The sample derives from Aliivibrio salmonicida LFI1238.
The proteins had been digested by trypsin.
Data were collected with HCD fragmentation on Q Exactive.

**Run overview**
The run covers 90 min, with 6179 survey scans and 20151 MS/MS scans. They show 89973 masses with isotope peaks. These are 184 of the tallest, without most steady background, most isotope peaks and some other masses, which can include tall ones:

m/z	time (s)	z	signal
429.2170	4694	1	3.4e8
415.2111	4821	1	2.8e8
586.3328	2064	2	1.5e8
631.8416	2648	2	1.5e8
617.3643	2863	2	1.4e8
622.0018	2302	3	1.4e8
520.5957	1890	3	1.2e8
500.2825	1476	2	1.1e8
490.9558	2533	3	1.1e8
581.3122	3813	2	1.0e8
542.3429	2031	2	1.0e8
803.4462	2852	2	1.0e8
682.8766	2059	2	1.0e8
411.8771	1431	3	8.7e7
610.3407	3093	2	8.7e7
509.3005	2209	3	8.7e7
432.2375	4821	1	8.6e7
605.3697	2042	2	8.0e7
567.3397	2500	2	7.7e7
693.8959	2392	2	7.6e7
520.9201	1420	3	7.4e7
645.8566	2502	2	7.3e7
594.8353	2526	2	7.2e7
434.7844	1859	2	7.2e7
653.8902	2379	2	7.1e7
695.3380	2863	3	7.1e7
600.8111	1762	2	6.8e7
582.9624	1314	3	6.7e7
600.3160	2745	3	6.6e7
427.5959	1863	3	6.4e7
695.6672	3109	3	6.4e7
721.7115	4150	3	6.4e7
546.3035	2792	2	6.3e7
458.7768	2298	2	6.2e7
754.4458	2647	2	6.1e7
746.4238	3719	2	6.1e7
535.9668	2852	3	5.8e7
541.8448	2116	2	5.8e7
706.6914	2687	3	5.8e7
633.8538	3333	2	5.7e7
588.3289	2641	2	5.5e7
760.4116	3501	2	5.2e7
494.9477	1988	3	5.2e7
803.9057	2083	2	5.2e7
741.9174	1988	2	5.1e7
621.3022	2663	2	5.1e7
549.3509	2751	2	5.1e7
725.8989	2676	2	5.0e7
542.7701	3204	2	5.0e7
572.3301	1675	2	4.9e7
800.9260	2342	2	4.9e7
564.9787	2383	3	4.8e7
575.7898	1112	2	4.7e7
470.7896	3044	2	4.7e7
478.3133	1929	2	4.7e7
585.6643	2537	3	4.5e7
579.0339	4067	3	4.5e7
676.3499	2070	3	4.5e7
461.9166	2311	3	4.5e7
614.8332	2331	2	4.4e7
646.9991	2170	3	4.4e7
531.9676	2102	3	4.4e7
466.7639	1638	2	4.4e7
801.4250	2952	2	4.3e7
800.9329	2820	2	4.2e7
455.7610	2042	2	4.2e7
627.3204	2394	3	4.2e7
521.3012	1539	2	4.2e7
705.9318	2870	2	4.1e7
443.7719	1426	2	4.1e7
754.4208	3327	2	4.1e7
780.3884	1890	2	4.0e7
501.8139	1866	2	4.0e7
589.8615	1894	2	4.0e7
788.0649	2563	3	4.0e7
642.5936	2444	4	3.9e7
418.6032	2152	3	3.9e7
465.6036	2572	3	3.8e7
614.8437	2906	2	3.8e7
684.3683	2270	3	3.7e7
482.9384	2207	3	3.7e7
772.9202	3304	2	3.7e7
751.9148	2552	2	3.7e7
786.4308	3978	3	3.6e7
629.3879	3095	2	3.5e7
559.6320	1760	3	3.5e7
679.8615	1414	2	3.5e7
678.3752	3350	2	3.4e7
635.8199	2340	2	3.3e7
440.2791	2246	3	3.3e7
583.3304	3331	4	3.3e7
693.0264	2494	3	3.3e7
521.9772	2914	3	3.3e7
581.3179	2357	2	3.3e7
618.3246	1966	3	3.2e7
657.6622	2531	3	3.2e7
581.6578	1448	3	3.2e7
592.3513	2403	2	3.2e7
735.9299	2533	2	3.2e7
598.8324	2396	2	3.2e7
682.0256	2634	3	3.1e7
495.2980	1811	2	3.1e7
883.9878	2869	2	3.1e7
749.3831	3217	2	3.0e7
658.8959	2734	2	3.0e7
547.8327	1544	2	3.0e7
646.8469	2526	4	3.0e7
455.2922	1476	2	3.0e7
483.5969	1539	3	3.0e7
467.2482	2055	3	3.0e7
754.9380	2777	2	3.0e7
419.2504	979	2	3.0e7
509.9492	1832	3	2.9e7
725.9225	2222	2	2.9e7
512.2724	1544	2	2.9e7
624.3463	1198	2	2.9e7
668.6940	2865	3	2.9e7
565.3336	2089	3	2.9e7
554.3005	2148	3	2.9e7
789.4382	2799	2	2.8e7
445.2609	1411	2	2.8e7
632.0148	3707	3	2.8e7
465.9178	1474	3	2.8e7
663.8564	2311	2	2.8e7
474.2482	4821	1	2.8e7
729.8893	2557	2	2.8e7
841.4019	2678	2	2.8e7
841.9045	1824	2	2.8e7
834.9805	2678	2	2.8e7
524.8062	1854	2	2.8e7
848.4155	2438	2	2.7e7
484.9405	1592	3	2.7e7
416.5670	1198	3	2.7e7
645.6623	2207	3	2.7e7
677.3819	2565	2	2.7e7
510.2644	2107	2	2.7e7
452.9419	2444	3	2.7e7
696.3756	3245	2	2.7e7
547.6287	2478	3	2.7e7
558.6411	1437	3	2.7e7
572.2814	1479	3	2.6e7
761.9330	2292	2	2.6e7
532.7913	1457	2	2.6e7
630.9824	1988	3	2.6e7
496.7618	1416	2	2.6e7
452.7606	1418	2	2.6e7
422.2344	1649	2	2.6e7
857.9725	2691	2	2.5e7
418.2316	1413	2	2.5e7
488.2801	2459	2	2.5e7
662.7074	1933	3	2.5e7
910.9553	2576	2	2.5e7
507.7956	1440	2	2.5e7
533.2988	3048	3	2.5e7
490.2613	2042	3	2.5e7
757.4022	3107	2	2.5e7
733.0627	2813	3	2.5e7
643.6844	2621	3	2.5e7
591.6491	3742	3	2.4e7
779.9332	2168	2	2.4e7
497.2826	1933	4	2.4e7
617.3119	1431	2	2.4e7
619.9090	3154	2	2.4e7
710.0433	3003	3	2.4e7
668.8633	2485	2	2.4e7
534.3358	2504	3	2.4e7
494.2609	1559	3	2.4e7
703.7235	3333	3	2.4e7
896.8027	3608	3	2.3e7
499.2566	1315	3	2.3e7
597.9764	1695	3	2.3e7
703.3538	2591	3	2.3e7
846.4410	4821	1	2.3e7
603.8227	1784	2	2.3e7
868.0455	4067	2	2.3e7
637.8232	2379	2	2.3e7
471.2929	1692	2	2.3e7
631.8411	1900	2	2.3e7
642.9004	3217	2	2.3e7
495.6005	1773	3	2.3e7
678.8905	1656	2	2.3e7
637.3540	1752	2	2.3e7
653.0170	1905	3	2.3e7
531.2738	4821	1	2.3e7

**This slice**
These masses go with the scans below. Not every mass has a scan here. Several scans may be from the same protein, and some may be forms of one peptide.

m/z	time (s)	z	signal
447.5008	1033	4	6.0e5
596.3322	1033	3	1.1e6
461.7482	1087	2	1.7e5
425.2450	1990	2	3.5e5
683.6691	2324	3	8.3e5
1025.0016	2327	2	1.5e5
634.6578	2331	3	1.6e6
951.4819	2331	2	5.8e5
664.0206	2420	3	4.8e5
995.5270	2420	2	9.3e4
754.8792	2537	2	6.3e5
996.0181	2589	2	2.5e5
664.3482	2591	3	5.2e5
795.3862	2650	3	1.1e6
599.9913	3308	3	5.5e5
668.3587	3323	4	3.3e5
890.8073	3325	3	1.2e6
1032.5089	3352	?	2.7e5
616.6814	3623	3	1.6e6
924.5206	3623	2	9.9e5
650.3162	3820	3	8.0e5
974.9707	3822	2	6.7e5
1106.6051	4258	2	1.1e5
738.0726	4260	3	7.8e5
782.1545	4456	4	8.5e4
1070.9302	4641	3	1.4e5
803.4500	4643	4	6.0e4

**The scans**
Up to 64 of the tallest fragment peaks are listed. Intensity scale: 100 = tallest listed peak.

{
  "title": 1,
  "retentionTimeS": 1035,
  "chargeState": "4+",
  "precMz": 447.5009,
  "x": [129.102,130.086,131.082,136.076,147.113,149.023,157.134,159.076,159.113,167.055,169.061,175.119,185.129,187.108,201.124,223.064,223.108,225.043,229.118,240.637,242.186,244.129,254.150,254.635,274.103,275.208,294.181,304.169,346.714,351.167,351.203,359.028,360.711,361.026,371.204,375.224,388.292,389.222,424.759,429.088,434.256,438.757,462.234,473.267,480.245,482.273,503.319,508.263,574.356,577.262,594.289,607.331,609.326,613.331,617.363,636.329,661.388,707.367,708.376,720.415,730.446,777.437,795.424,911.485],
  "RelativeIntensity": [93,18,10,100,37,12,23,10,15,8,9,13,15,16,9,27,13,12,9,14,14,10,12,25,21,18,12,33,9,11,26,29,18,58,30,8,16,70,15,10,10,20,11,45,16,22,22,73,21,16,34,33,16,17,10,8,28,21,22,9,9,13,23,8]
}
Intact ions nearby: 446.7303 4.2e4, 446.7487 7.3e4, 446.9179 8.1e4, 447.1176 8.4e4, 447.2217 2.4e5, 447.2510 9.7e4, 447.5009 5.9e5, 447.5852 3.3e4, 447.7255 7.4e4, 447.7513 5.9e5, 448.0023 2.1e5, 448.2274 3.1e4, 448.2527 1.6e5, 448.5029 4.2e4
Annotation: y1 147.113 | y2 275.208 | y3 388.292 | y4 503.319 | y5 574.356 | y6 661.388 | y8 911.485 | b3 371.204 | b4 508.263 | b4^2 254.635 | b5 607.331 | b5^2 304.169 | b6 720.415 | b6^2 360.711 | b7 777.437 | b7^2 389.222 | b8^2 438.757 | b9^2 482.273 | y1-H2O 129.102 | y1-NH3 130.086 | b9-H2O^2 473.267 | int SA-CO 131.082 | int SA 159.076 | int VS-CO 159.113 | int VS 187.108 | int DL-CO 201.124 | int DL 229.118 | int LK 242.186 | int GVS 244.129 | int SAD 274.103 | Imm-Y 136.076
Best hit: RVDHVIGVSYSADLKK (confidence 0.99)

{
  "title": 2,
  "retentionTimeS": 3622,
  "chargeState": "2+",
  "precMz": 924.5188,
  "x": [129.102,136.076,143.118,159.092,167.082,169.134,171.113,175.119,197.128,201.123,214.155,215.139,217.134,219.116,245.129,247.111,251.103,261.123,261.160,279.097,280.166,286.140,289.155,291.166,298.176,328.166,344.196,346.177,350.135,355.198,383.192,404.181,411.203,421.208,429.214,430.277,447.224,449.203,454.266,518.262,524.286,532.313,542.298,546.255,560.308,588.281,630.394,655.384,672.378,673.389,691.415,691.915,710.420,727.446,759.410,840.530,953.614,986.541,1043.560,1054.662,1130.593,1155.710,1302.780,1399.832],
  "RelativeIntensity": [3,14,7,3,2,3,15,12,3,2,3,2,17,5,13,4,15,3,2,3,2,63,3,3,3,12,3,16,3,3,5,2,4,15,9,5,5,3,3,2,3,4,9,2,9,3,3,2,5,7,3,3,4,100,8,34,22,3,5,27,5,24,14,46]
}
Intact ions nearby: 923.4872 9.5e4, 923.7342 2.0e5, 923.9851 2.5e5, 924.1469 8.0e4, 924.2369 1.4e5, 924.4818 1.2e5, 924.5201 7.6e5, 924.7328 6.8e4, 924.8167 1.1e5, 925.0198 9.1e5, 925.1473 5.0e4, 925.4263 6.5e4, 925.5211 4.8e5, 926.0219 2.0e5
Annotation: y1 175.119 | y4 430.277 | y6 630.394 | y7 727.446 | y8 840.530 | y9 953.614 | y10 1054.662 | y11 1155.710 | y12 1302.780 | y13 1399.832 | b2 171.113 | b3 286.140 | b4 449.203 | b5 546.255 | y7-NH3 710.420 | y13-H2O^2 691.415 | a2 143.118 | a4 421.208 | a5 518.262 | int TL-H2O 197.128 | int SL 201.123 | int TL 215.139 | int PF-CO 217.134 | int PF 245.129 | int DY-CO 251.103 | int YP 261.123 | int DY 279.097 | int IPS-H2O 280.166 | int IPS 298.176 | int PFT-H2O 328.166 | int PFT 346.177 | int ADY 350.135 | int PSLG 355.198 | int PFTT 447.224 | int PSLGV 454.266 | int PFTTL 560.308 | int PFTTLI 673.389 | Imm-Y 136.076 | y13-H2O^2 M+1 691.915
Best hit: VADYPFTTLIPSLGVVR (confidence 0.99)

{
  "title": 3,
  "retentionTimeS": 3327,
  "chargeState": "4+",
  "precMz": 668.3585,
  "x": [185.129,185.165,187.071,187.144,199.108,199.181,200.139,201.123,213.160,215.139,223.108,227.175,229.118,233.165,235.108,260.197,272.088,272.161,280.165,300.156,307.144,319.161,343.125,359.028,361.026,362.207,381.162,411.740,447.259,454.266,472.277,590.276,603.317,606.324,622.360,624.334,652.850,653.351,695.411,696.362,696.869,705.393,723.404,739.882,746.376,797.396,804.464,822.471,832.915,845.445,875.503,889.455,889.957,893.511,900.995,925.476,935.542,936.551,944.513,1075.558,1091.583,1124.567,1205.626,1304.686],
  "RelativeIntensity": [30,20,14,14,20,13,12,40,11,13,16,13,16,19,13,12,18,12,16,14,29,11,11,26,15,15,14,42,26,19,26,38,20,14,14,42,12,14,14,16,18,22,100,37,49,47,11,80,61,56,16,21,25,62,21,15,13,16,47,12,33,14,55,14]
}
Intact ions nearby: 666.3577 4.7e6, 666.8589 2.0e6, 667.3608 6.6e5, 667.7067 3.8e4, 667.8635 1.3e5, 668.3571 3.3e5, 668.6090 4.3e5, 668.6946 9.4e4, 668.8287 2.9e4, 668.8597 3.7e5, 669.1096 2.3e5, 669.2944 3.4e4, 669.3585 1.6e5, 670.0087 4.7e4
Annotation: y2 307.144 | y4 590.276 | y5 746.376 | y6 845.445 | y7 944.513 | y8 1091.583 | y9 1205.626 | y9^2 603.317 | y10 1304.686 | y10^2 652.850 | y11^2 696.362 | y12^2 739.882 | y13^2 797.396 | y14^2 832.915 | y15^2 889.455 | b2 199.108 | b7 624.334 | b8 723.404 | b9 822.471 | b10 893.511 | b7-H2O 606.324 | b8-H2O 705.393 | b9-H2O 804.464 | b10-H2O 875.503 | a8 695.411 | int AL 185.129 | int AD 187.071 | int TV 201.123 | int LAD 300.156 | int PTVGV 454.266 | y10^2 M+1 653.351 | y11^2 M+1 696.869 | y15^2 M+1 889.957
Best hit: TPAPTVGVVALADSSVNFVVRPWC[+57.0215]K (confidence 0.99)

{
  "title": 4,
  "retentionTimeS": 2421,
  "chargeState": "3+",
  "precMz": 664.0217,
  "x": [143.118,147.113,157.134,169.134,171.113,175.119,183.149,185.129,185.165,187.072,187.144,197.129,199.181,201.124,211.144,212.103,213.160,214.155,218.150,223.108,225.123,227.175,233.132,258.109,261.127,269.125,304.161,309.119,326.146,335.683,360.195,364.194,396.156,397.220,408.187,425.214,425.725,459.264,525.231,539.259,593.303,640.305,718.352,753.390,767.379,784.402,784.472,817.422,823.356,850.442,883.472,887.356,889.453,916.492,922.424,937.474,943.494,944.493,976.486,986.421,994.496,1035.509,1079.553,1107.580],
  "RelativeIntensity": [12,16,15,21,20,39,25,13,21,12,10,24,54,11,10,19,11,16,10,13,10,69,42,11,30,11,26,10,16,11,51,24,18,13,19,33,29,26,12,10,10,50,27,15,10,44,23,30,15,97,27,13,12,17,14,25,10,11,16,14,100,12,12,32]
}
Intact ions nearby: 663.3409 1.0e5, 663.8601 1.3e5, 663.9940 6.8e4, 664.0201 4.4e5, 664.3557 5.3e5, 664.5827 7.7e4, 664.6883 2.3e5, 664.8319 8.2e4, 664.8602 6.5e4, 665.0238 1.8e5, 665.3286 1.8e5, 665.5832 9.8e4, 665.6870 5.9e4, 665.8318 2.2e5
Annotation: y1 175.119 | y3 425.214 | y4 539.259 | y5 640.305 | y6 753.390 | y7 850.442 | y7^2 425.725 | y8 937.474 | y9 994.496 | y10 1107.580 | b2 261.127 | b3 360.195 | b4 459.264 | b8 784.402 | b9 883.472 | y3-NH3 408.187 | y9-H2O 976.486 | b2-CH4SO 197.129 | b8-NH3 767.379 | a2 233.132 | int IG-CO 143.118 | int IG 171.113 | int PI-CO 183.149 | int IV-CO 185.165 | int PI 211.144 | int PN 212.103 | int IV 213.160 | int PNG 269.125 | int PNGG 326.146
Best hit: M[+15.9949]IVVPNGGVIGSPITNYSR (confidence 0.99)

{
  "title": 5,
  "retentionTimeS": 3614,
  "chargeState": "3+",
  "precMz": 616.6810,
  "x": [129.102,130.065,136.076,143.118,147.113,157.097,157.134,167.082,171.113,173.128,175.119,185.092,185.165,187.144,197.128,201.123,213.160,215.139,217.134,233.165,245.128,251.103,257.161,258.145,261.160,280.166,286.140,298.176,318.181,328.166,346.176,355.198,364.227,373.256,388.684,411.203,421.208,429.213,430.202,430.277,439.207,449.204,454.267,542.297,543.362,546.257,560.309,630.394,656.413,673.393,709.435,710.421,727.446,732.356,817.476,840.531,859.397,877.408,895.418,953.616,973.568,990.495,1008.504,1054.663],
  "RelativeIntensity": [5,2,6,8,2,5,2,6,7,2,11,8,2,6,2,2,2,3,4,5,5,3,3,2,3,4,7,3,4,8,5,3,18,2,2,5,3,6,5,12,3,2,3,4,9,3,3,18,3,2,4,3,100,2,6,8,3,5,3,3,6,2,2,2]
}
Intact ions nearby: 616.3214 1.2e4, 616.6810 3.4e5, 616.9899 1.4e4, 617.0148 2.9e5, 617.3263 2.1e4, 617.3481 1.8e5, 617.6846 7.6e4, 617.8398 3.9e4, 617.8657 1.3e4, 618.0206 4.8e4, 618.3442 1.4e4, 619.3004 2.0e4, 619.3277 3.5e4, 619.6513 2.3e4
Same neutral mass as scan 2, in a different charge state and at about the same time. Shared peaks include that scan's b5, y1, y4, y6, y7, y8, y9 and y10.
Annotation: y1 175.119 | y3 373.256 | y4 430.277 | y5 543.362 | y6 630.394 | y7 727.446 | y7^2 364.227 | y8 840.531 | y9 953.616 | y10 1054.663 | b2 171.113 | b3 286.140 | b4 449.204 | b5 546.257 | b8 895.418 | b9 1008.504 | y2-NH3 257.161 | y7-H2O 709.435 | y7-NH3 710.421 | b8-H2O 877.408 | b9-H2O 990.495 | a2 143.118 | a3 258.145 | a4 421.208 | int GV-CO 129.102 | int GV 157.097 | int PS-H2O 167.082 | int SL-CO 173.128 | int PS 185.092 | int TL-CO 187.144 | int TL-H2O 197.128 | int SL 201.123 | int TL 215.139 | int PF-CO 217.134 | int PF 245.128 | int IPS-H2O 280.166 | int IPS 298.176 | int PFT-H2O 328.166 | int PFT 346.176 | int PSLG 355.198 | int PSLGV 454.267 | int PFTTL 560.309 | int PFTTLI 673.393 | Imm-Y 136.076
Best hit: VADYPFTTLIPSLGVVR (confidence 0.99)

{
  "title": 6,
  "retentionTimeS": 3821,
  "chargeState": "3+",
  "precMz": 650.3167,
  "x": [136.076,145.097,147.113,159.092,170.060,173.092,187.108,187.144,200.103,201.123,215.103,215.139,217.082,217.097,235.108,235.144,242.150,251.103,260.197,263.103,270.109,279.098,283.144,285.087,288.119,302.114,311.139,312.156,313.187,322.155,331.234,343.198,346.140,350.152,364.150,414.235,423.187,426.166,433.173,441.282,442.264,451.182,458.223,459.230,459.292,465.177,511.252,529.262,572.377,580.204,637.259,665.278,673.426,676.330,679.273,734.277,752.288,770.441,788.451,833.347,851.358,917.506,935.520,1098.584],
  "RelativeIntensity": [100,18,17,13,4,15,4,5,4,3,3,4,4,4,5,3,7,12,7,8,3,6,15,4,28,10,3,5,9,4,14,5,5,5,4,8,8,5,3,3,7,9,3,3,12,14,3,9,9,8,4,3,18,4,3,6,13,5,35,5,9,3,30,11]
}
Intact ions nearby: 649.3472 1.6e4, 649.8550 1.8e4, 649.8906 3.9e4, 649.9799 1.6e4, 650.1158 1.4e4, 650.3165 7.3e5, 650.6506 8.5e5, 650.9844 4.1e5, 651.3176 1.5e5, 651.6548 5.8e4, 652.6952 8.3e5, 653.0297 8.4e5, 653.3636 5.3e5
Annotation: y1 147.113 | y2 260.197 | y3 331.234 | y4 459.292 | y5 572.377 | y6 673.426 | y7 788.451 | y8 935.520 | y9 1098.584 | b2 173.092 | b3 288.119 | b4 451.182 | b5 637.259 | b6 752.288 | b7 851.358 | y4-H2O 441.282 | y4-NH3 442.264 | y7-H2O 770.441 | y8-H2O 917.506 | b3-H2O 270.109 | b4-H2O 433.173 | b6-H2O 734.277 | b7-H2O 833.347 | a2 145.097 | a4 423.187 | int DV-CO 187.108 | int TL-CO 187.144 | int QA 200.103 | int DV 215.103 | int TL 215.139 | int DT 217.082 | int FD-CO 235.108 | int LQ 242.150 | int DY-CO 251.103 | int FD 263.103 | int DY 279.098 | int YF-CO 283.144 | int WD 302.114 | int YF 311.139 | int LQA 313.187 | int YW-CO 322.155 | int TLQ 343.198 | int FDT-H2O 346.140 | int YW 350.152 | int FDT 364.150 | int TLQA 414.235 | int YFD 426.166 | int DTLQ 458.223 | int DYW 465.177 | int DYWD 580.204 | Imm-Y 136.076 | Imm-W 159.092
Best hit: TADYWDVYFDTLQAIK (confidence 0.99)

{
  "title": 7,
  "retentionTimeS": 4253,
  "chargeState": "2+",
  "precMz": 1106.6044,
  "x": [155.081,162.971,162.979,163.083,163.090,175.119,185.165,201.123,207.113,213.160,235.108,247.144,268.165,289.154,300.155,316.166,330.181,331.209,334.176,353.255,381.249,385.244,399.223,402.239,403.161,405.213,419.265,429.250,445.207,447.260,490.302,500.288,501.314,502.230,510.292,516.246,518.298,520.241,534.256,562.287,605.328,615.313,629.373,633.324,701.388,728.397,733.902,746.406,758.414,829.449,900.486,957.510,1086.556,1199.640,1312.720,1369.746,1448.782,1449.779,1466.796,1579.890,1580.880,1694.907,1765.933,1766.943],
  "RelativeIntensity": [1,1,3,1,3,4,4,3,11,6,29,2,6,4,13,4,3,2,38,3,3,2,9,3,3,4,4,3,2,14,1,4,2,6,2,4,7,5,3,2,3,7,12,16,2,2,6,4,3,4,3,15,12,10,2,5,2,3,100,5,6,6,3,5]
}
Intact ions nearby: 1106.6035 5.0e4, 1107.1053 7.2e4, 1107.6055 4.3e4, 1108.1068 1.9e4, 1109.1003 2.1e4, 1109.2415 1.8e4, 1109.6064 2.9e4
Annotation: y1 175.119 | y3 331.209 | y5 501.314 | y7 629.373 | y8 758.414 | y9 829.449 | y11 957.510 | y12 1086.556 | y13 1199.640 | y15 1369.746 | y16 1466.796 | y16^2 733.902 | y17 1579.890 | y18 1694.907 | y19 1765.933 | b2 235.108 | b3 334.176 | b4 447.260 | b5 518.298 | b6 633.324 | b7 746.406 | b9 900.486 | b13 1312.720 | y16-H2O 1448.782 | y16-NH3 1449.779 | b3-H2O 316.166 | b4-H2O 429.250 | b5-H2O 500.288 | b6-H2O 615.313 | b7-H2O 728.397 | a2 207.113 | a4 419.265 | a5 490.302 | a6 605.328 | int PG 155.081 | int VI-CO 185.165 | int VI 213.160 | int FV 247.144 | int IPG 268.165 | int IAD 300.155 | int IPGL 381.249 | int VIAD 399.223 | int PGLIE 510.292 | y17 M+1 1580.880 | y19 M+1 1766.943
Best hit: SFVIADIPGLIEGAAEGAGLGVR (confidence 0.99)

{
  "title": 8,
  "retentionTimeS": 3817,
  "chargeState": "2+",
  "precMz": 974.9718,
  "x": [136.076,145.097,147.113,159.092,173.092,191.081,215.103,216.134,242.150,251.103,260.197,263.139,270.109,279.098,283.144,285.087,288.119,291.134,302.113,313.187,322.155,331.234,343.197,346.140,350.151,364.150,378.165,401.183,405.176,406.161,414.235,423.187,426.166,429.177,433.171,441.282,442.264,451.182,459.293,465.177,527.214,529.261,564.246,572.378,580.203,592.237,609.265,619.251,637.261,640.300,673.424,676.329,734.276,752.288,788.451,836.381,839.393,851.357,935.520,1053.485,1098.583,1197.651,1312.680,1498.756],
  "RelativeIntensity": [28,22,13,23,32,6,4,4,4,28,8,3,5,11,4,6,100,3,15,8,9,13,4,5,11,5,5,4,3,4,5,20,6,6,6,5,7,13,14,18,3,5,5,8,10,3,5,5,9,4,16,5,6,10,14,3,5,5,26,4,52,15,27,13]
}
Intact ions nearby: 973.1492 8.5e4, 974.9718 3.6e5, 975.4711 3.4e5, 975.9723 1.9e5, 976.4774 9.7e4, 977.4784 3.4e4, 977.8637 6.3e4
Same neutral mass as scan 6, at another charge and at about the same time. The peaks in common include scan 6's y2, y3, y4, y5, y6, y7, y8 and y9.
Annotation: y1 147.113 | y2 260.197 | y3 331.234 | y4 459.293 | y5 572.378 | y6 673.424 | y7 788.451 | y8 935.520 | y9 1098.583 | y10 1197.651 | y11 1312.680 | y12 1498.756 | b2 173.092 | b3 288.119 | b4 451.182 | b5 637.261 | b6 752.288 | b7 851.357 | y4-H2O 441.282 | y4-NH3 442.264 | b3-H2O 270.109 | b4-H2O 433.171 | b5-H2O 619.251 | b6-H2O 734.276 | a2 145.097 | a4 423.187 | a5 609.265 | int DV 215.103 | int LQ 242.150 | int DY-CO 251.103 | int VY 263.139 | int DY 279.098 | int WD 302.113 | int LQA 313.187 | int YW-CO 322.155 | int TLQ 343.197 | int FDT-H2O 346.140 | int YW 350.151 | int FDT 364.150 | int DVY 378.165 | int WDV 401.183 | int TLQA 414.235 | int YFD 426.166 | int DYW 465.177 | int YFDT 527.214 | int YWDV 564.246 | int DYWD 580.203 | Imm-Y 136.076 | Imm-W 159.092
Best hit: TADYWDVYFDTLQAIK (confidence 0.99)

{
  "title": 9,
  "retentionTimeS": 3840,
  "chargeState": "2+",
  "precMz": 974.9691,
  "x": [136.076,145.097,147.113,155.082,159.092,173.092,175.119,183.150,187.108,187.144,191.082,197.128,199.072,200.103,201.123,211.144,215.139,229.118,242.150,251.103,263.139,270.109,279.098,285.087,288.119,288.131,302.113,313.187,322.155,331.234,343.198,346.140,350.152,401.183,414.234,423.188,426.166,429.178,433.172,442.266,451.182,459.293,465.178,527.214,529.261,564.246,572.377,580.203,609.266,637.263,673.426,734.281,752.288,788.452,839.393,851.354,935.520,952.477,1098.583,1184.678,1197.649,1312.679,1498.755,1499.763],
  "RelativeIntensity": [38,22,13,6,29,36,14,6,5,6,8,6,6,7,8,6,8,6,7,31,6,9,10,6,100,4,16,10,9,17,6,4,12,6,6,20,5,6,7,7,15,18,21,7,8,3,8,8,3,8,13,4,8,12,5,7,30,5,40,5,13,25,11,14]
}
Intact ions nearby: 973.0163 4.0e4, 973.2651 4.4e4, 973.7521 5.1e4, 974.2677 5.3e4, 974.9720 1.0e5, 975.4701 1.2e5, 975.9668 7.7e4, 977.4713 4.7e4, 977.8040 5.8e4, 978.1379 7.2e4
The same neutral mass as scan 6, in a different charge state and at about the same time. Shared peaks include scan 6's y1, y3, y4, y5, y6, y7, y8 and y9.
Annotation: y1 147.113 | y3 331.234 | y4 459.293 | y5 572.377 | y6 673.426 | y7 788.452 | y8 935.520 | y9 1098.583 | y10 1197.649 | y11 1312.679 | y12 1498.755 | b2 173.092 | b3 288.119 | b4 451.182 | b5 637.263 | b6 752.288 | b7 851.354 | y4-NH3 442.266 | b2-H2O 155.082 | b3-H2O 270.109 | b4-H2O 433.172 | b6-H2O 734.281 | a2 145.097 | a4 423.188 | a5 609.266 | int TL-CO 187.144 | int TL-H2O 197.128 | int QA 200.103 | int TL 215.139 | int LQ 242.150 | int DY-CO 251.103 | int VY 263.139 | int DY 279.098 | int WD 302.113 | int LQA 313.187 | int YW-CO 322.155 | int TLQ 343.198 | int YW 350.152 | int WDV 401.183 | int TLQA 414.234 | int YFD 426.166 | int DYW 465.178 | int YFDT 527.214 | int YWDV 564.246 | int DYWD 580.203 | Imm-Y 136.076 | Imm-W 159.092 | y12 M+1 1499.763
Best hit: TADYWDVYFDTLQAIK (confidence 0.99)

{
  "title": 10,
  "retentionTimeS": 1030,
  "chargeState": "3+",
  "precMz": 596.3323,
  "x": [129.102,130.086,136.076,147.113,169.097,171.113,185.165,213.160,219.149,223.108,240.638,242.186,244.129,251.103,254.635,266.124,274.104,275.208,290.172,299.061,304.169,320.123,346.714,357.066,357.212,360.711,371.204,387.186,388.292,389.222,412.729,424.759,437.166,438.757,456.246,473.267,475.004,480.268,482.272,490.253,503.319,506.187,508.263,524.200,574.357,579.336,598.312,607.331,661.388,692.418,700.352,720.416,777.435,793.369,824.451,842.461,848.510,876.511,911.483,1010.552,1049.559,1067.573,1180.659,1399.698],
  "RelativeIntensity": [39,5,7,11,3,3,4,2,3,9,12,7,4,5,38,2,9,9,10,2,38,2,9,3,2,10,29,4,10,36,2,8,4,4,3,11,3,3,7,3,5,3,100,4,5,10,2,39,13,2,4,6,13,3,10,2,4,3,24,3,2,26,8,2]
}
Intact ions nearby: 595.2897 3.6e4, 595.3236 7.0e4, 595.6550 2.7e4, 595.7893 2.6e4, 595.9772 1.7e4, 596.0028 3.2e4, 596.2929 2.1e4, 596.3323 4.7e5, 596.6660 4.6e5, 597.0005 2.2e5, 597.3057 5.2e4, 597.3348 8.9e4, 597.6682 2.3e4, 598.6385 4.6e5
Same neutral mass as scan 1, at another charge and at about the same time. Shared peaks include that scan's b9^2, y1, y2, y3, y4, y5, y6 and y8.
Annotation: y1 147.113 | y2 275.208 | y3 388.292 | y4 503.319 | y5 574.357 | y6 661.388 | y7 824.451 | y7^2 412.729 | y8 911.483 | y8^2 456.246 | y9 1010.552 | y10 1067.573 | y11 1180.659 | b3 371.204 | b4 508.263 | b4^2 254.635 | b5 607.331 | b5^2 304.169 | b6 720.416 | b6^2 360.711 | b7 777.435 | b7^2 389.222 | b8 876.511 | b8^2 438.757 | b9^2 482.272 | b13 1399.698 | b13^2 700.352 | y1-H2O 129.102 | y1-NH3 130.086 | y10-H2O 1049.559 | b4-H2O 490.253 | b9-H2O^2 473.267 | b11-H2O^2 598.312 | a4 480.268 | a5 579.336 | a6 692.418 | a8 848.510 | int IG 171.113 | int VI-CO 185.165 | int VI 213.160 | int SY-CO 223.108 | int LK 242.186 | int GVS 244.129 | int SY 251.103 | int SAD 274.104 | int DLK 357.212 | int SADL 387.186 | int YSAD 437.166 | Imm-Y 136.076
Best hit: RVDHVIGVSYSADLKK (confidence 0.99)

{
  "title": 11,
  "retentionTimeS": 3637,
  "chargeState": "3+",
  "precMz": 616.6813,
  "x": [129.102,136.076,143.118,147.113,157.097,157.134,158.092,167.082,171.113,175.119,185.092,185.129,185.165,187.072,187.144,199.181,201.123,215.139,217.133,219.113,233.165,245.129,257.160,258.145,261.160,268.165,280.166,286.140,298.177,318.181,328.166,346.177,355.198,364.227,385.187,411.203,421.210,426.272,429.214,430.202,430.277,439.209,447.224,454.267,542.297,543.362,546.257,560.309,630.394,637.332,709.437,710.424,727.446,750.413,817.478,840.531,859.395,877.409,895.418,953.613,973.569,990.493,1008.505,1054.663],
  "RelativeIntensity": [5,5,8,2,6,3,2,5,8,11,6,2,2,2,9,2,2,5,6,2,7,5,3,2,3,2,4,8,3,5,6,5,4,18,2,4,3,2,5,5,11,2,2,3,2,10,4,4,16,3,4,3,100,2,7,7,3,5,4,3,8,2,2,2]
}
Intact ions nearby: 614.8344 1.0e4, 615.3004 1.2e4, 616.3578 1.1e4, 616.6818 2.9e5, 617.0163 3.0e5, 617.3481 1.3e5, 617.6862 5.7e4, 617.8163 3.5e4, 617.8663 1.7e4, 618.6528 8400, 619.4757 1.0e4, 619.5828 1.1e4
The same precursor as scan 5 and at about the same time. The peaks in common include that scan's y4, y5, y6, y7, y7^2, y8, y9 and y10.
Annotation: y1 175.119 | y4 430.277 | y5 543.362 | y6 630.394 | y7 727.446 | y7^2 364.227 | y8 840.531 | y9 953.613 | y10 1054.663 | b2 171.113 | b3 286.140 | b5 546.257 | b8 895.418 | b9 1008.505 | y1-NH3 158.092 | y2-NH3 257.160 | y7-H2O 709.437 | y7-NH3 710.424 | b8-H2O 877.409 | b9-H2O 990.493 | a2 143.118 | a3 258.145 | int GV-CO 129.102 | int GV 157.097 | int PS-H2O 167.082 | int PS 185.092 | int AD 187.072 | int TL-CO 187.144 | int SL 201.123 | int TL 215.139 | int PF-CO 217.133 | int PF 245.129 | int IPS-H2O 280.166 | int IPS 298.177 | int PFT-H2O 328.166 | int PFT 346.177 | int PSLG 355.198 | int PFTT 447.224 | int PSLGV 454.267 | int PFTTL 560.309 | Imm-Y 136.076
Best hit: VADYPFTTLIPSLGVVR (confidence 0.99)

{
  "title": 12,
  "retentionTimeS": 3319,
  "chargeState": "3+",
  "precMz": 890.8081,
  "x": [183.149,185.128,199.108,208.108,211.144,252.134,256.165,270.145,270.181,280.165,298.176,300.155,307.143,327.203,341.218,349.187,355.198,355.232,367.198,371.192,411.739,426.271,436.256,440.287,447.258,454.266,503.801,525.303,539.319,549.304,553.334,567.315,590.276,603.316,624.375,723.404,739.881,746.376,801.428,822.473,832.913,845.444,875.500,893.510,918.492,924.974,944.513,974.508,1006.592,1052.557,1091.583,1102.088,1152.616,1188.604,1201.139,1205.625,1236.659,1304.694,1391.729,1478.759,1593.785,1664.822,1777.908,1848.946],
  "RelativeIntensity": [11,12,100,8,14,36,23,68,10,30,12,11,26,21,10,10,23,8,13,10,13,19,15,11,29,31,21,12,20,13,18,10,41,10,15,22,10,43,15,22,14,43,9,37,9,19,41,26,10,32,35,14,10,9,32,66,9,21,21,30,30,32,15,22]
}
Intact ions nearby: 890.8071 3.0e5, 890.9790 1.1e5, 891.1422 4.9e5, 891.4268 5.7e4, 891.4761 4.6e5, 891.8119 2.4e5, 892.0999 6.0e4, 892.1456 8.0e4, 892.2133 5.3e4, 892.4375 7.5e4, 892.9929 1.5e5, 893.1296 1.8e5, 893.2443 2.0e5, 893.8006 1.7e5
Same neutral mass as scan 3, in a different charge state and at about the same time. Shared peaks include scan 3's y6, y7, y8, y9, y9^2, y10, y12^2 and y14^2.
Annotation: y2 307.143 | y4 590.276 | y5 746.376 | y6 845.444 | y7 944.513 | y8 1091.583 | y9 1205.625 | y9^2 603.316 | y10 1304.694 | y11 1391.729 | y12 1478.759 | y12^2 739.881 | y13 1593.785 | y14 1664.822 | y14^2 832.913 | y15 1777.908 | y16 1848.946 | y16^2 924.974 | y17^2 974.508 | y19^2 1052.557 | y20^2 1102.088 | y21^2 1152.616 | y22^2 1201.139 | y23^2 1236.659 | b2 199.108 | b3 270.145 | b4 367.198 | b6 567.315 | b8 723.404 | b9 822.473 | b10 893.510 | b11 1006.592 | y9-NH3 1188.604 | b3-H2O 252.134 | b4-H2O 349.187 | b6-H2O 549.304 | b10-H2O 875.500 | a6 539.319 | int AL 185.128 | int VGV 256.165 | int VVA 270.181 | int PTV-H2O 280.165 | int PTV 298.176 | int LAD 300.155 | int GVVA 327.203 | int PTVG 355.198 | int VGVV 355.232 | int ALAD 371.192 | int PTVGV 454.266 | int PTVGVV 553.334
Best hit: TPAPTVGVVALADSSVNFVVRPWC[+57.0215]K (confidence 0.95)

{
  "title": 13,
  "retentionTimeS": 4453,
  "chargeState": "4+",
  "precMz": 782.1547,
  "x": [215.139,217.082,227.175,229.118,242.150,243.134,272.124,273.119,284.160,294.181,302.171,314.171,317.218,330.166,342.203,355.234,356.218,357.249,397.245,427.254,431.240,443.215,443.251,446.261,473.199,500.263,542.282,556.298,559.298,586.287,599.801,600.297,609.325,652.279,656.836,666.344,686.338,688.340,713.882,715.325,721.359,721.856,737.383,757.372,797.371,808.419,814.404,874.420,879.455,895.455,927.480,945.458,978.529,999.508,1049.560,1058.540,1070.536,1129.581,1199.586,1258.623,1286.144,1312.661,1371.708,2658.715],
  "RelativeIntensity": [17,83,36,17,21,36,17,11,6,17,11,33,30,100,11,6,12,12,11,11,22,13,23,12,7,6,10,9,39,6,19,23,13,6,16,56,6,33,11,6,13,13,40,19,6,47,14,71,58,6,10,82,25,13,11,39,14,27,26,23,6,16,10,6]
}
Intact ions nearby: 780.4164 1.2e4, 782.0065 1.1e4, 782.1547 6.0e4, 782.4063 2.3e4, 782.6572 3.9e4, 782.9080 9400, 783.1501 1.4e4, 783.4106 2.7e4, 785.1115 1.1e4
Annotation: y2 294.181 | y3 431.240 | y5 559.298 | y6 688.340 | y7 874.420 | y8 945.458 | y9 1058.540 | y10 1129.581 | y11 1258.623 | y12 1371.708 | b2 217.082 | b3 330.166 | b4 443.251 | b24^2 1312.661 | a3 302.171 | int LE-CO 215.139 | int LL 227.175 | int DL 229.118 | int LE 243.134 | int AEA 272.124 | int LEA 314.171 | int DLL 342.203 | int LLE 356.218 | int LLEA 427.254 | int LEAE 443.215
Best hit: TDLLLEAEADEKIAEILEALAWEGAHFK (confidence 0.99)

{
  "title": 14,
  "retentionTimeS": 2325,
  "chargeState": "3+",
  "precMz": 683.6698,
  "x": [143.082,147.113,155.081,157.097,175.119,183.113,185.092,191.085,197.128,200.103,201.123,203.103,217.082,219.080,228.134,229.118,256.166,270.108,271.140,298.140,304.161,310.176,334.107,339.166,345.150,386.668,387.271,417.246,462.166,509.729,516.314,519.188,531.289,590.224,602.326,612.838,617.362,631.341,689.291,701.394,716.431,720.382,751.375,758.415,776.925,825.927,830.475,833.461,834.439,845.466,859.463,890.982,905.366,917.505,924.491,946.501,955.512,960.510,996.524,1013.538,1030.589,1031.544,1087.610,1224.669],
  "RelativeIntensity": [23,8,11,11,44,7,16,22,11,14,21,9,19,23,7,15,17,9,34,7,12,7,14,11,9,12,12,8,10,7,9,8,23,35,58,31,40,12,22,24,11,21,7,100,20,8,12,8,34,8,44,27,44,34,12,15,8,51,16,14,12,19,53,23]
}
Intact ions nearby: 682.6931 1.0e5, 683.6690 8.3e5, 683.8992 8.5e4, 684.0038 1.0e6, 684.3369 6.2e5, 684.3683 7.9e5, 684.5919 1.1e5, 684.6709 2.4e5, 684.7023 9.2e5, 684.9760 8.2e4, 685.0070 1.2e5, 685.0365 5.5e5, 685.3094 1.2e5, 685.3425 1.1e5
Annotation: y1 175.119 | y2 304.161 | y3 417.246 | y4 531.289 | y5 602.326 | y6 701.394 | y7 758.415 | y8 859.463 | y9 960.510 | y10 1031.544 | b2 219.080 | b3 334.107 | b4 462.166 | b5 519.188 | b6 590.224 | b7 689.291 | b9 905.366 | y10-H2O 1013.538 | b2-CH4SO 155.081 | b3-CH4SO 270.108 | a2 191.085 | int GV 157.097 | int VT-H2O 183.113 | int TT-H2O 185.092 | int VT 201.123 | int TT 203.103 | int TD 217.082 | int NL 228.134 | int DL 229.118
Best hit: M[+15.9949]ADQGAVTDLATTGVANLER (confidence 0.99)
Probably co-isolated: AAQLDLSQHGLSNVTEVLR/3 at m/z 684.37, with b2 143.082 | b3 271.140 | y3 387.271 | y4 516.314 | y5 617.362 | y6 716.431 | y7 830.475 | y8 917.505 | y9 1030.589 | y10 1087.610 | y11 1224.669

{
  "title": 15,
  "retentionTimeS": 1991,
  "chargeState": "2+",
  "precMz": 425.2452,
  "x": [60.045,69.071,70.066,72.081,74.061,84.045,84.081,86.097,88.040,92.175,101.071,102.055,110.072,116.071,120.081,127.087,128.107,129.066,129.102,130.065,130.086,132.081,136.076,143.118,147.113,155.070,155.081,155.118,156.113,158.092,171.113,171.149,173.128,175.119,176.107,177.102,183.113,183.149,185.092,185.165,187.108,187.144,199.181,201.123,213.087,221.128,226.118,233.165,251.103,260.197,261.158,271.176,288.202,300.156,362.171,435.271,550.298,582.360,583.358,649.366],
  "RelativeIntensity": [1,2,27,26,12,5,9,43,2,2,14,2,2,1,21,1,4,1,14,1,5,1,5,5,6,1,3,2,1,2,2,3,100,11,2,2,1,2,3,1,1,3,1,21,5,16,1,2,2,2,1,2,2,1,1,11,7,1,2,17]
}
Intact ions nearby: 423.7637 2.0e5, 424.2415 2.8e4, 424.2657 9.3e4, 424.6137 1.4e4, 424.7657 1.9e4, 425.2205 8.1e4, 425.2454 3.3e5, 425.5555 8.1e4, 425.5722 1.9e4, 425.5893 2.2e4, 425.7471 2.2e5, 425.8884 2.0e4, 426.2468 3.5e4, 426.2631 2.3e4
Annotation: y1 175.119 | y2 288.202 | y3 435.271 | y4 550.298 | y5 649.366 | b2 201.123 | y1-NH3 158.092 | y2-NH3 271.176 | b2-H2O 183.113 | a1 74.061 | a2 173.128 | int FL-CO 233.165 | int FL 261.158 | int VDF 362.171 | Imm-V 72.081 | Imm-L/I 86.097 | Imm-D 88.040 | Imm-F 120.081
Best hit: TVVDFLR (confidence 0.99)

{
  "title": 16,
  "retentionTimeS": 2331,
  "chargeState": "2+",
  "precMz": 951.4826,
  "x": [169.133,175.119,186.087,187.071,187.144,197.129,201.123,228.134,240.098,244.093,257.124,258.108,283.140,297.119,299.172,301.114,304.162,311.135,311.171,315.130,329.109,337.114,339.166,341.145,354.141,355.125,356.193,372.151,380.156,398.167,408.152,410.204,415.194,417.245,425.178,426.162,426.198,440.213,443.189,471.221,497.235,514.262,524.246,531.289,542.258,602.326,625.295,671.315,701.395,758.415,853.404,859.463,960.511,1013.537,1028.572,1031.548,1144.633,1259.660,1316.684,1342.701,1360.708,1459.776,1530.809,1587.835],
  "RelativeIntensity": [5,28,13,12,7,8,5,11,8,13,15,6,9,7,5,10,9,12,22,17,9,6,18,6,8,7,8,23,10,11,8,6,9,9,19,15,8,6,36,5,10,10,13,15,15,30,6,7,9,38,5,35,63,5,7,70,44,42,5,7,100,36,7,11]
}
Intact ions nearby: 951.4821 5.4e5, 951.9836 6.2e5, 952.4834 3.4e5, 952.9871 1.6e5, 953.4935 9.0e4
Compared with scan 14, this peptide measures about 147.04 Da lighter. The peaks in common include that scan's y3, y4, y5, y6, y7, y8, y9 and y10. Moved by the same mass: scan 14's b3 to 187.071 (b2 here), b4 to 315.130 (b3 here), b5 to 372.151 (b4 here), b6 to 443.189 (b5 here), b7 to 542.258 (b6 here).
Annotation: y1 175.119 | y2 304.162 | y3 417.245 | y4 531.289 | y5 602.326 | y6 701.395 | y7 758.415 | y8 859.463 | y9 960.511 | y10 1031.548 | y11 1144.633 | y12 1259.660 | y13 1360.708 | y14 1459.776 | y15 1530.809 | y16 1587.835 | b2 187.071 | b3 315.130 | b4 372.151 | b5 443.189 | b6 542.258 | y4-NH3 514.262 | y10-H2O 1013.537 | y13-H2O 1342.701 | b3-H2O 297.119 | b4-H2O 354.141 | b4-NH3 355.125 | b5-H2O 425.178 | b5-NH3 426.162 | b6-H2O 524.246 | b7-H2O 625.295 | b9-H2O 853.404 | a5 415.194 | int QG 186.087 | int VT 201.123 | int NL 228.134 | int DQ 244.093 | int QGA 257.124 | int ANL 299.172 | int DQG 301.114 | int QGAV 356.193
Best hit: ADQGAVTDLATTGVANLER (confidence 0.99)

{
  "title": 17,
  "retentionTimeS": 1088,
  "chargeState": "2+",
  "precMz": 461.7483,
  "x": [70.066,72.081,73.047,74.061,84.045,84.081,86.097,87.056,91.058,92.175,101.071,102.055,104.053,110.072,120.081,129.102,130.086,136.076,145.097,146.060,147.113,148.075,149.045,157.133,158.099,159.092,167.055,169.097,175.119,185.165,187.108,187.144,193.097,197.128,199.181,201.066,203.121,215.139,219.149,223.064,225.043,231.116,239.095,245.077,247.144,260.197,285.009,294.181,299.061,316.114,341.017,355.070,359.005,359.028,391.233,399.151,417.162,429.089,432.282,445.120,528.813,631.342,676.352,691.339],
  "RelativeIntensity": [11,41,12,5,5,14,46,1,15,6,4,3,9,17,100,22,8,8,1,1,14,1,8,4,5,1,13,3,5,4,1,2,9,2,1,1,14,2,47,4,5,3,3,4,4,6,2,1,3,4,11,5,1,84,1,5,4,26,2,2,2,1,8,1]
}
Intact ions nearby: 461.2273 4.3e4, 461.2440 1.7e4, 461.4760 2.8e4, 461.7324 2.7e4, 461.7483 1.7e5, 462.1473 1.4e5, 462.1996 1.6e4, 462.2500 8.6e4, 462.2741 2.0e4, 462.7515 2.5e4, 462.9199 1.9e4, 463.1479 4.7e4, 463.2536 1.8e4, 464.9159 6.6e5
Annotation: y1 147.113 | y2 260.197 | y4 432.282 | y6 676.352 | b2 247.144 | y1-H2O 129.102 | y1-NH3 130.086 | a2 219.149 | int TI-CO 187.144 | int TI-H2O 197.128 | int TI 215.139 | int DE 245.077 | int DEA 316.114 | int DEAT 417.162 | Imm-V 72.081 | Imm-T 74.061 | Imm-E-H2O 84.045 | Imm-K-NH3 84.081 | Imm-L/I 86.097 | Imm-E 102.055 | Imm-F 120.081
Best hit: FVDEATIK (confidence 0.95)

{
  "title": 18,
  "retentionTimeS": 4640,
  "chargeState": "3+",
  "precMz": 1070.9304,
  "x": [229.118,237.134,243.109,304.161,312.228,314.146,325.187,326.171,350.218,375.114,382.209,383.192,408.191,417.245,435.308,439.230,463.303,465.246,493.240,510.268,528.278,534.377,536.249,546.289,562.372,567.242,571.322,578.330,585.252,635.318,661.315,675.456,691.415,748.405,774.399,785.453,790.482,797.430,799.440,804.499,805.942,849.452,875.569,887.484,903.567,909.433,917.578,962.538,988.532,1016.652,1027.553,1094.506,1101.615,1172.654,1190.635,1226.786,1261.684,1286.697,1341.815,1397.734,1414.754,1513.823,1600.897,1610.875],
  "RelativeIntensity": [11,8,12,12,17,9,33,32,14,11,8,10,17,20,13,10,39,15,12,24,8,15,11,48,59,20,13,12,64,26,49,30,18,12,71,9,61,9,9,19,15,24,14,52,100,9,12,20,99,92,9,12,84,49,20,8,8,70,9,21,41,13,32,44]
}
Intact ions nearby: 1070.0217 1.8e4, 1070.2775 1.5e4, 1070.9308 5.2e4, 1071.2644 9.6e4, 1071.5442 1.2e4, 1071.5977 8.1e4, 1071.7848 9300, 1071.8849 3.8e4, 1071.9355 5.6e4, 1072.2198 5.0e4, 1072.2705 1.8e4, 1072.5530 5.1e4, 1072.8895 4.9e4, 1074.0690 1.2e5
Annotation: y2 304.161 | y3 417.245 | y4 546.289 | y5 661.315 | y6 774.399 | y7 887.484 | y8 988.532 | y9 1101.615 | y10 1172.654 | y11 1286.697 | y12 1414.754 | y13 1513.823 | y14 1610.875 | y14^2 805.942 | b4 463.303 | b5 562.372 | b6 675.456 | b7 790.482 | b8 903.567 | b9 1016.652 | b11 1226.786 | b12 1341.815 | b15 1600.897 | y4-H2O 528.278 | y12-NH3 1397.734 | y13-H2O^2 748.405 | y14-NH3^2 797.430 | a4 435.308 | a5 534.377 | a8 875.569 | int ID 229.118 | int HV 237.134 | int QN 243.109 | int QNA 314.146 | int PVQ 325.187 | int PID 326.171 | int LHV 350.218 | int DGSD 375.114 | int PIDG 383.192 | int PVQN 439.230 | int HVID 465.246 | int PVQNA 510.268 | int PIDGSD 585.252
Best hit: VLLHVIDILPIDGSDPVQNALTIIDELER (confidence 0.99)
Probably co-isolated: VVLLENMLDYIDPSM[+15.9949]TTAEVITIVQNM[+15.9949]K/3 at m/z 1071.55, with b3 312.228 | y3 408.191 | y4 536.249 | y5 635.318 | b7 799.440 | y7 849.452 | y8 962.538 | b9 1027.553 | y11 1261.684

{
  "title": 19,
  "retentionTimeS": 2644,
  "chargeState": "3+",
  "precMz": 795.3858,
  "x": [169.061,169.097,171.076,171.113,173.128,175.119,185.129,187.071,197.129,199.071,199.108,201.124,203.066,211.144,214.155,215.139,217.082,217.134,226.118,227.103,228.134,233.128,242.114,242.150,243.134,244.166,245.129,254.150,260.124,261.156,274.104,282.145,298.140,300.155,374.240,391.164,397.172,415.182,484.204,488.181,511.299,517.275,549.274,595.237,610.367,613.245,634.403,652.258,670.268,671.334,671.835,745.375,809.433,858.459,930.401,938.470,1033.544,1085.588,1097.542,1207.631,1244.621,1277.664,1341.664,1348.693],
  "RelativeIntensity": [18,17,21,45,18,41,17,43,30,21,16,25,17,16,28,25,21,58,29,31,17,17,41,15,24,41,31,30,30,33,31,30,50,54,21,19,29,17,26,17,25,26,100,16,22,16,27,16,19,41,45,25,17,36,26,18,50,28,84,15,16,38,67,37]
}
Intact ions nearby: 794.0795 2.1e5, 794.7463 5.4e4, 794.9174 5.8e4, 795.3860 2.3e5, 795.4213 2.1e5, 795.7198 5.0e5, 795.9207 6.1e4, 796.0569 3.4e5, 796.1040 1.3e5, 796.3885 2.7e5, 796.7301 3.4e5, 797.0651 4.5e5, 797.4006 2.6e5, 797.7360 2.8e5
Annotation: y2 261.156 | y3 374.240 | y4 511.299 | y5 610.367 | y9 1097.542 | y9^2 549.274 | y11 1341.664 | y11^2 671.334 | b2 187.071 | b3 300.155 | b4 415.182 | b9 930.401 | y9-CH4SO 1033.544 | y9-CH4SO^2 517.275 | y11-CH4SO 1277.664 | b2-H2O 169.061 | b3-H2O 282.145 | b4-H2O 397.172 | b5-H2O 484.204 | b6-H2O 613.245 | b7-H2O 670.268 | int SEG 274.104 | int PQM[+15.9949]D 488.181 | y11^2 M+1 671.835
Best hit: EGLDSEGIEIPFPQM[+15.9949]DVHLNK (confidence 0.99)

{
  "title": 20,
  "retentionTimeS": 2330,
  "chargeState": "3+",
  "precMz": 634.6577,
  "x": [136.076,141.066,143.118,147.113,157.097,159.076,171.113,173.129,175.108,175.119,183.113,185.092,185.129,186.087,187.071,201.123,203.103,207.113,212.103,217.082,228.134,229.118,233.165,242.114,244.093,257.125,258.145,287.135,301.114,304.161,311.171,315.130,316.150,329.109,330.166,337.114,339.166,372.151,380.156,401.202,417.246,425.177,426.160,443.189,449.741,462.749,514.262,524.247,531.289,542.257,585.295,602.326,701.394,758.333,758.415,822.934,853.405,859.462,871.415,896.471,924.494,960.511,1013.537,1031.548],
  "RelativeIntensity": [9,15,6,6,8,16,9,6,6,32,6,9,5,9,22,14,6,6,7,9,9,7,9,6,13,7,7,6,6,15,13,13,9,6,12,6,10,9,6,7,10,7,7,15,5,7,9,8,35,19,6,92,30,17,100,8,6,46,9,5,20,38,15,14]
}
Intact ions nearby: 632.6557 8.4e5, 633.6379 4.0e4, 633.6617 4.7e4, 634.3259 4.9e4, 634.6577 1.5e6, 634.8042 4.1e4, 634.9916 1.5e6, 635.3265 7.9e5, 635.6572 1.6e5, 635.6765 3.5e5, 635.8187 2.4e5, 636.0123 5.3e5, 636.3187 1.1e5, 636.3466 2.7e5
The same neutral mass as scan 16, in a different charge state and at about the same time. Shared peaks include that scan's y3, y4, y5, y6, y7, y8, y9 and y10.
Annotation: y1 175.119 | y2 304.161 | y3 417.246 | y4 531.289 | y5 602.326 | y6 701.394 | y7 758.415 | y8 859.462 | y9 960.511 | y10 1031.548 | b2 187.071 | b3 315.130 | b4 372.151 | b5 443.189 | b6 542.257 | b8 758.333 | b9 871.415 | y4-NH3 514.262 | y5-NH3 585.295 | y10-H2O 1013.537 | b5-H2O 425.177 | b5-NH3 426.160 | b6-H2O 524.247 | b9-H2O 853.405 | a2 159.076 | a3 287.135 | int AV-CO 143.118 | int GV 157.097 | int AV 171.113 | int VT-CO 173.129 | int TT-CO 175.108 | int VT-H2O 183.113 | int TT-H2O 185.092 | int LA 185.129 | int QG 186.087 | int VT 201.123 | int TT 203.103 | int TD 217.082 | int NL 228.134 | int DL 229.118 | int DQ 244.093 | int QGA 257.125 | int TGV 258.145 | int DQG 301.114 | int VTD 316.150 | int TDL 330.166 | int TDLA 401.202
Best hit: ADQGAVTDLATTGVANLER (confidence 0.99)

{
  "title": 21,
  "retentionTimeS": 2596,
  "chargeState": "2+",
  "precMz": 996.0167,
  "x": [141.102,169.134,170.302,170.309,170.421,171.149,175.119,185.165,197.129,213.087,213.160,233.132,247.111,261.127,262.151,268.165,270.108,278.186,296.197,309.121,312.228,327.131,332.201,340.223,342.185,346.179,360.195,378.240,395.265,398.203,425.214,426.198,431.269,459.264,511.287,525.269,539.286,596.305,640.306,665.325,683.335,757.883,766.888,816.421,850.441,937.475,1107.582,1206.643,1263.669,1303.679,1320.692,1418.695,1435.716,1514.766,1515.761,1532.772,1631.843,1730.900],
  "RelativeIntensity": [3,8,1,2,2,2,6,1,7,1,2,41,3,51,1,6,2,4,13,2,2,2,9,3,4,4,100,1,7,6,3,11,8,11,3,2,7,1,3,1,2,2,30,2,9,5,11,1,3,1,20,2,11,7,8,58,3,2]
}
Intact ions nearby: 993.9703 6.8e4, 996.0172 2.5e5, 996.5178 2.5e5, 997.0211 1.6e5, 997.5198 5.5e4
Relative to scan 4, this peptide measures about 0.98 Da heavier. Shared peaks include that scan's b3, b4, y1, y3, y5, y7, y8 and y10.
Annotation: y1 175.119 | y2 262.151 | y3 425.214 | y5 640.306 | y7 850.441 | y8 937.475 | y10 1107.582 | y11 1206.643 | y12 1263.669 | y13 1320.692 | y14 1435.716 | y15 1532.772 | y15^2 766.888 | y16 1631.843 | y16^2 816.421 | y17 1730.900 | b2 261.127 | b3 360.195 | b4 459.264 | y14-NH3 1418.695 | y15-H2O 1514.766 | y15-H2O^2 757.883 | b2-CH4SO 197.129 | b3-CH4SO 296.197 | b3-H2O 342.185 | b4-CH4SO 395.265 | a2 233.132 | a3 332.201 | a4 431.269 | int IV-CO 185.165 | int PN[+0.9840] 213.087 | int IV 213.160 | int PN[+0.9840]G 270.108 | int IVV 312.228 | int PN[+0.9840]GG 327.131 | int PN[+0.9840]GGV 426.198 | int PN[+0.9840]GGVI 539.286 | y15-H2O M+1 1515.761
Best hit: M[+15.9949]IVVPN[+0.9840]GGVIGSPITNYSR (confidence 0.99)

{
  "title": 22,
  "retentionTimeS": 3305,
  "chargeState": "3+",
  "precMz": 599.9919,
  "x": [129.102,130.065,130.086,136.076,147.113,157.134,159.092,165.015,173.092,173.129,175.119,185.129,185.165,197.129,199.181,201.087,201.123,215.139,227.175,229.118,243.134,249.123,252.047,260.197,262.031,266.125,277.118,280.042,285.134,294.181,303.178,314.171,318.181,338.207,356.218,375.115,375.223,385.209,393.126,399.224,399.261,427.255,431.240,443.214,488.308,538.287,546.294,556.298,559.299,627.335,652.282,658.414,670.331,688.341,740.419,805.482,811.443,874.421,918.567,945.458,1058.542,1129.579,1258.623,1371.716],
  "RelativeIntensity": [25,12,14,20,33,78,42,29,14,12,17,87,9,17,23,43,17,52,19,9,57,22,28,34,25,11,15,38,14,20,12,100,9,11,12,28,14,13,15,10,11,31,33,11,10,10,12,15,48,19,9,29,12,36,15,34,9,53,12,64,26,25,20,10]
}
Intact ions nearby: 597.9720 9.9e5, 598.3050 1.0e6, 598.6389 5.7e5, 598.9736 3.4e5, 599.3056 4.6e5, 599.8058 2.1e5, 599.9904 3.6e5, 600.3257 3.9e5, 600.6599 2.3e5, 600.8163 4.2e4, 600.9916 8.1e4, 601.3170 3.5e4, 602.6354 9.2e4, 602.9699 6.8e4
Relative to scan 13, the neutral mass is about 1327.64 Da lighter. Shared peaks include scan 13's y5, y6, y7, y8, y9, y10, y11 and y12.
Annotation: y1 147.113 | y2 294.181 | y3 431.240 | y5 559.299 | y6 688.341 | y7 874.421 | y8 945.458 | y9 1058.542 | y10 1129.579 | y11 1258.623 | y12 1371.716 | b2 185.129 | b3 314.171 | b4 427.255 | b7 740.419 | y1-H2O 129.102 | y1-NH3 130.086 | y6-H2O 670.331 | a2 157.134 | a4 399.261 | int AE-CO 173.092 | int IL-CO 199.181 | int AE 201.087 | int EI-CO 215.139 | int IL 227.175 | int EI 243.134 | int GAH 266.125 | int HF 285.134 | int EIL-H2O 338.207 | int EIL 356.218 | int EALA 385.209 | Imm-W 159.092
Best hit: IAEILEALAWEGAHFK (confidence 0.99)

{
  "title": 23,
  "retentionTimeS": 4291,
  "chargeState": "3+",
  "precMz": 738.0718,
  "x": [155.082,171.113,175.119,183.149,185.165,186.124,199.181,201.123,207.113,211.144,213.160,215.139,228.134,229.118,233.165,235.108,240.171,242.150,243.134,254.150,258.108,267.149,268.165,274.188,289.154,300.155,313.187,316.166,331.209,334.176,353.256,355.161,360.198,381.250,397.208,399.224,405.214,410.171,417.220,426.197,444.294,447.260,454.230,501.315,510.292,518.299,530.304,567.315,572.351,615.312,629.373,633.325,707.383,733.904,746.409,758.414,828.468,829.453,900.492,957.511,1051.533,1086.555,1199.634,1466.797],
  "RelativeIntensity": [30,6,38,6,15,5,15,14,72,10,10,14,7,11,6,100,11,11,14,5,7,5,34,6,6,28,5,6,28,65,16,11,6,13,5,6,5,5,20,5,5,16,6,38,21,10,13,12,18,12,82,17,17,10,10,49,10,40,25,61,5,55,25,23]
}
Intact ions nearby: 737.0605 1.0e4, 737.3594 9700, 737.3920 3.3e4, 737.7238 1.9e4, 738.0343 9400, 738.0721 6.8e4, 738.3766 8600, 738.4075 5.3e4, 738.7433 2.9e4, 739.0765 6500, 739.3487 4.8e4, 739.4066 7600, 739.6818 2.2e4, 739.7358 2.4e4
The same neutral mass as scan 7, in a different charge state. Shared peaks include that scan's y7, y8, y9, y11, y12, y13, y16 and y16^2.
Annotation: y1 175.119 | y2 274.188 | y3 331.209 | y4 444.294 | y5 501.315 | y6 572.351 | y7 629.373 | y8 758.414 | y9 829.453 | y11 957.511 | y12 1086.555 | y13 1199.634 | y16 1466.797 | y16^2 733.904 | b2 235.108 | b3 334.176 | b4 447.260 | b5 518.299 | b6 633.325 | b7 746.409 | b9 900.492 | b3-H2O 316.166 | b6-H2O 615.312 | a2 207.113 | int PG 155.082 | int GL 171.113 | int IP-CO 183.149 | int VI-CO 185.165 | int DI-CO 201.123 | int IP 211.144 | int VI 213.160 | int IE-CO 215.139 | int GLG 228.134 | int DI 229.118 | int AGL 242.150 | int IE 243.134 | int EGA 258.108 | int IPG 268.165 | int IAD 300.155 | int IPGL 381.250 | int ADIP 397.208 | int VIAD 399.224 | int PGLIE 510.292 | int PGLIEG 567.315
Best hit: SFVIADIPGLIEGAAEGAGLGVR (confidence 0.99)

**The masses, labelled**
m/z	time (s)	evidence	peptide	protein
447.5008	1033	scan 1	RVDHVIGVSYSADLKK	mscS
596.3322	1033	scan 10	RVDHVIGVSYSADLKK	mscS
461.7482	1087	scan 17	FVDEATIK	obg
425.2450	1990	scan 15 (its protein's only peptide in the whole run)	TVVDFLR	Sulfate transporter (B6EIZ1) (rests on one peptide)
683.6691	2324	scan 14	M[+15.9949]ADQGAVTDLATTGVANLER	mscS
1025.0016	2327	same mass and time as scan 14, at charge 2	M[+15.9949]ADQGAVTDLATTGVANLER	mscS
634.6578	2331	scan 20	ADQGAVTDLATTGVANLER	mscS
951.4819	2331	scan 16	ADQGAVTDLATTGVANLER	mscS
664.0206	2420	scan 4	M[+15.9949]IVVPNGGVIGSPITNYSR	mscS
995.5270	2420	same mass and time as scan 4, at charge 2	M[+15.9949]IVVPNGGVIGSPITNYSR	mscS
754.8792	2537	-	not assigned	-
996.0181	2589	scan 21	M[+15.9949]IVVPN[+0.9840]GGVIGSPITNYSR	mscS
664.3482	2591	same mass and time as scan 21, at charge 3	M[+15.9949]IVVPN[+0.9840]GGVIGSPITNYSR	mscS
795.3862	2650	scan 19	EGLDSEGIEIPFPQM[+15.9949]DVHLNK	mscS
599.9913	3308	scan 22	IAEILEALAWEGAHFK	obg
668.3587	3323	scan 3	TPAPTVGVVALADSSVNFVVRPWC[+57.0215]K	mscS
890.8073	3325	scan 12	TPAPTVGVVALADSSVNFVVRPWC[+57.0215]K	mscS
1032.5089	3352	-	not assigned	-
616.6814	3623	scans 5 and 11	VADYPFTTLIPSLGVVR	obg
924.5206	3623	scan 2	VADYPFTTLIPSLGVVR	obg
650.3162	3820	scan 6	TADYWDVYFDTLQAIK	mscS
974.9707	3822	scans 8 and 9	TADYWDVYFDTLQAIK	mscS
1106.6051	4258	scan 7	SFVIADIPGLIEGAAEGAGLGVR	obg
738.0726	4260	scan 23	SFVIADIPGLIEGAAEGAGLGVR	obg
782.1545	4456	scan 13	TDLLLEAEADEKIAEILEALAWEGAHFK	obg
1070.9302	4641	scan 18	VLLHVIDILPIDGSDPVQNALTIIDELER	obg
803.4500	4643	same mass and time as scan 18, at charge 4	VLLHVIDILPIDGSDPVQNALTIIDELER	obg

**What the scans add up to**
- Scans 1, 3, 4, 6, 8, 9, 10, 12, 14, 16, 19, 20 and 21: 7 peptides of Small-conductance mechanosensitive channel (mscS, B6EKX8). These scans cover residues 1-20, 167-185, 190-205 and 223-284 of its 286 residues.
- Scans 2, 5, 7, 11, 13, 17, 18, 22 and 23: 6 peptides of GTPase Obg (obg, B6EL43). These scans cover residues 3-10, 186-202, 208-230, 240-268 and 285-312 of its 392 residues.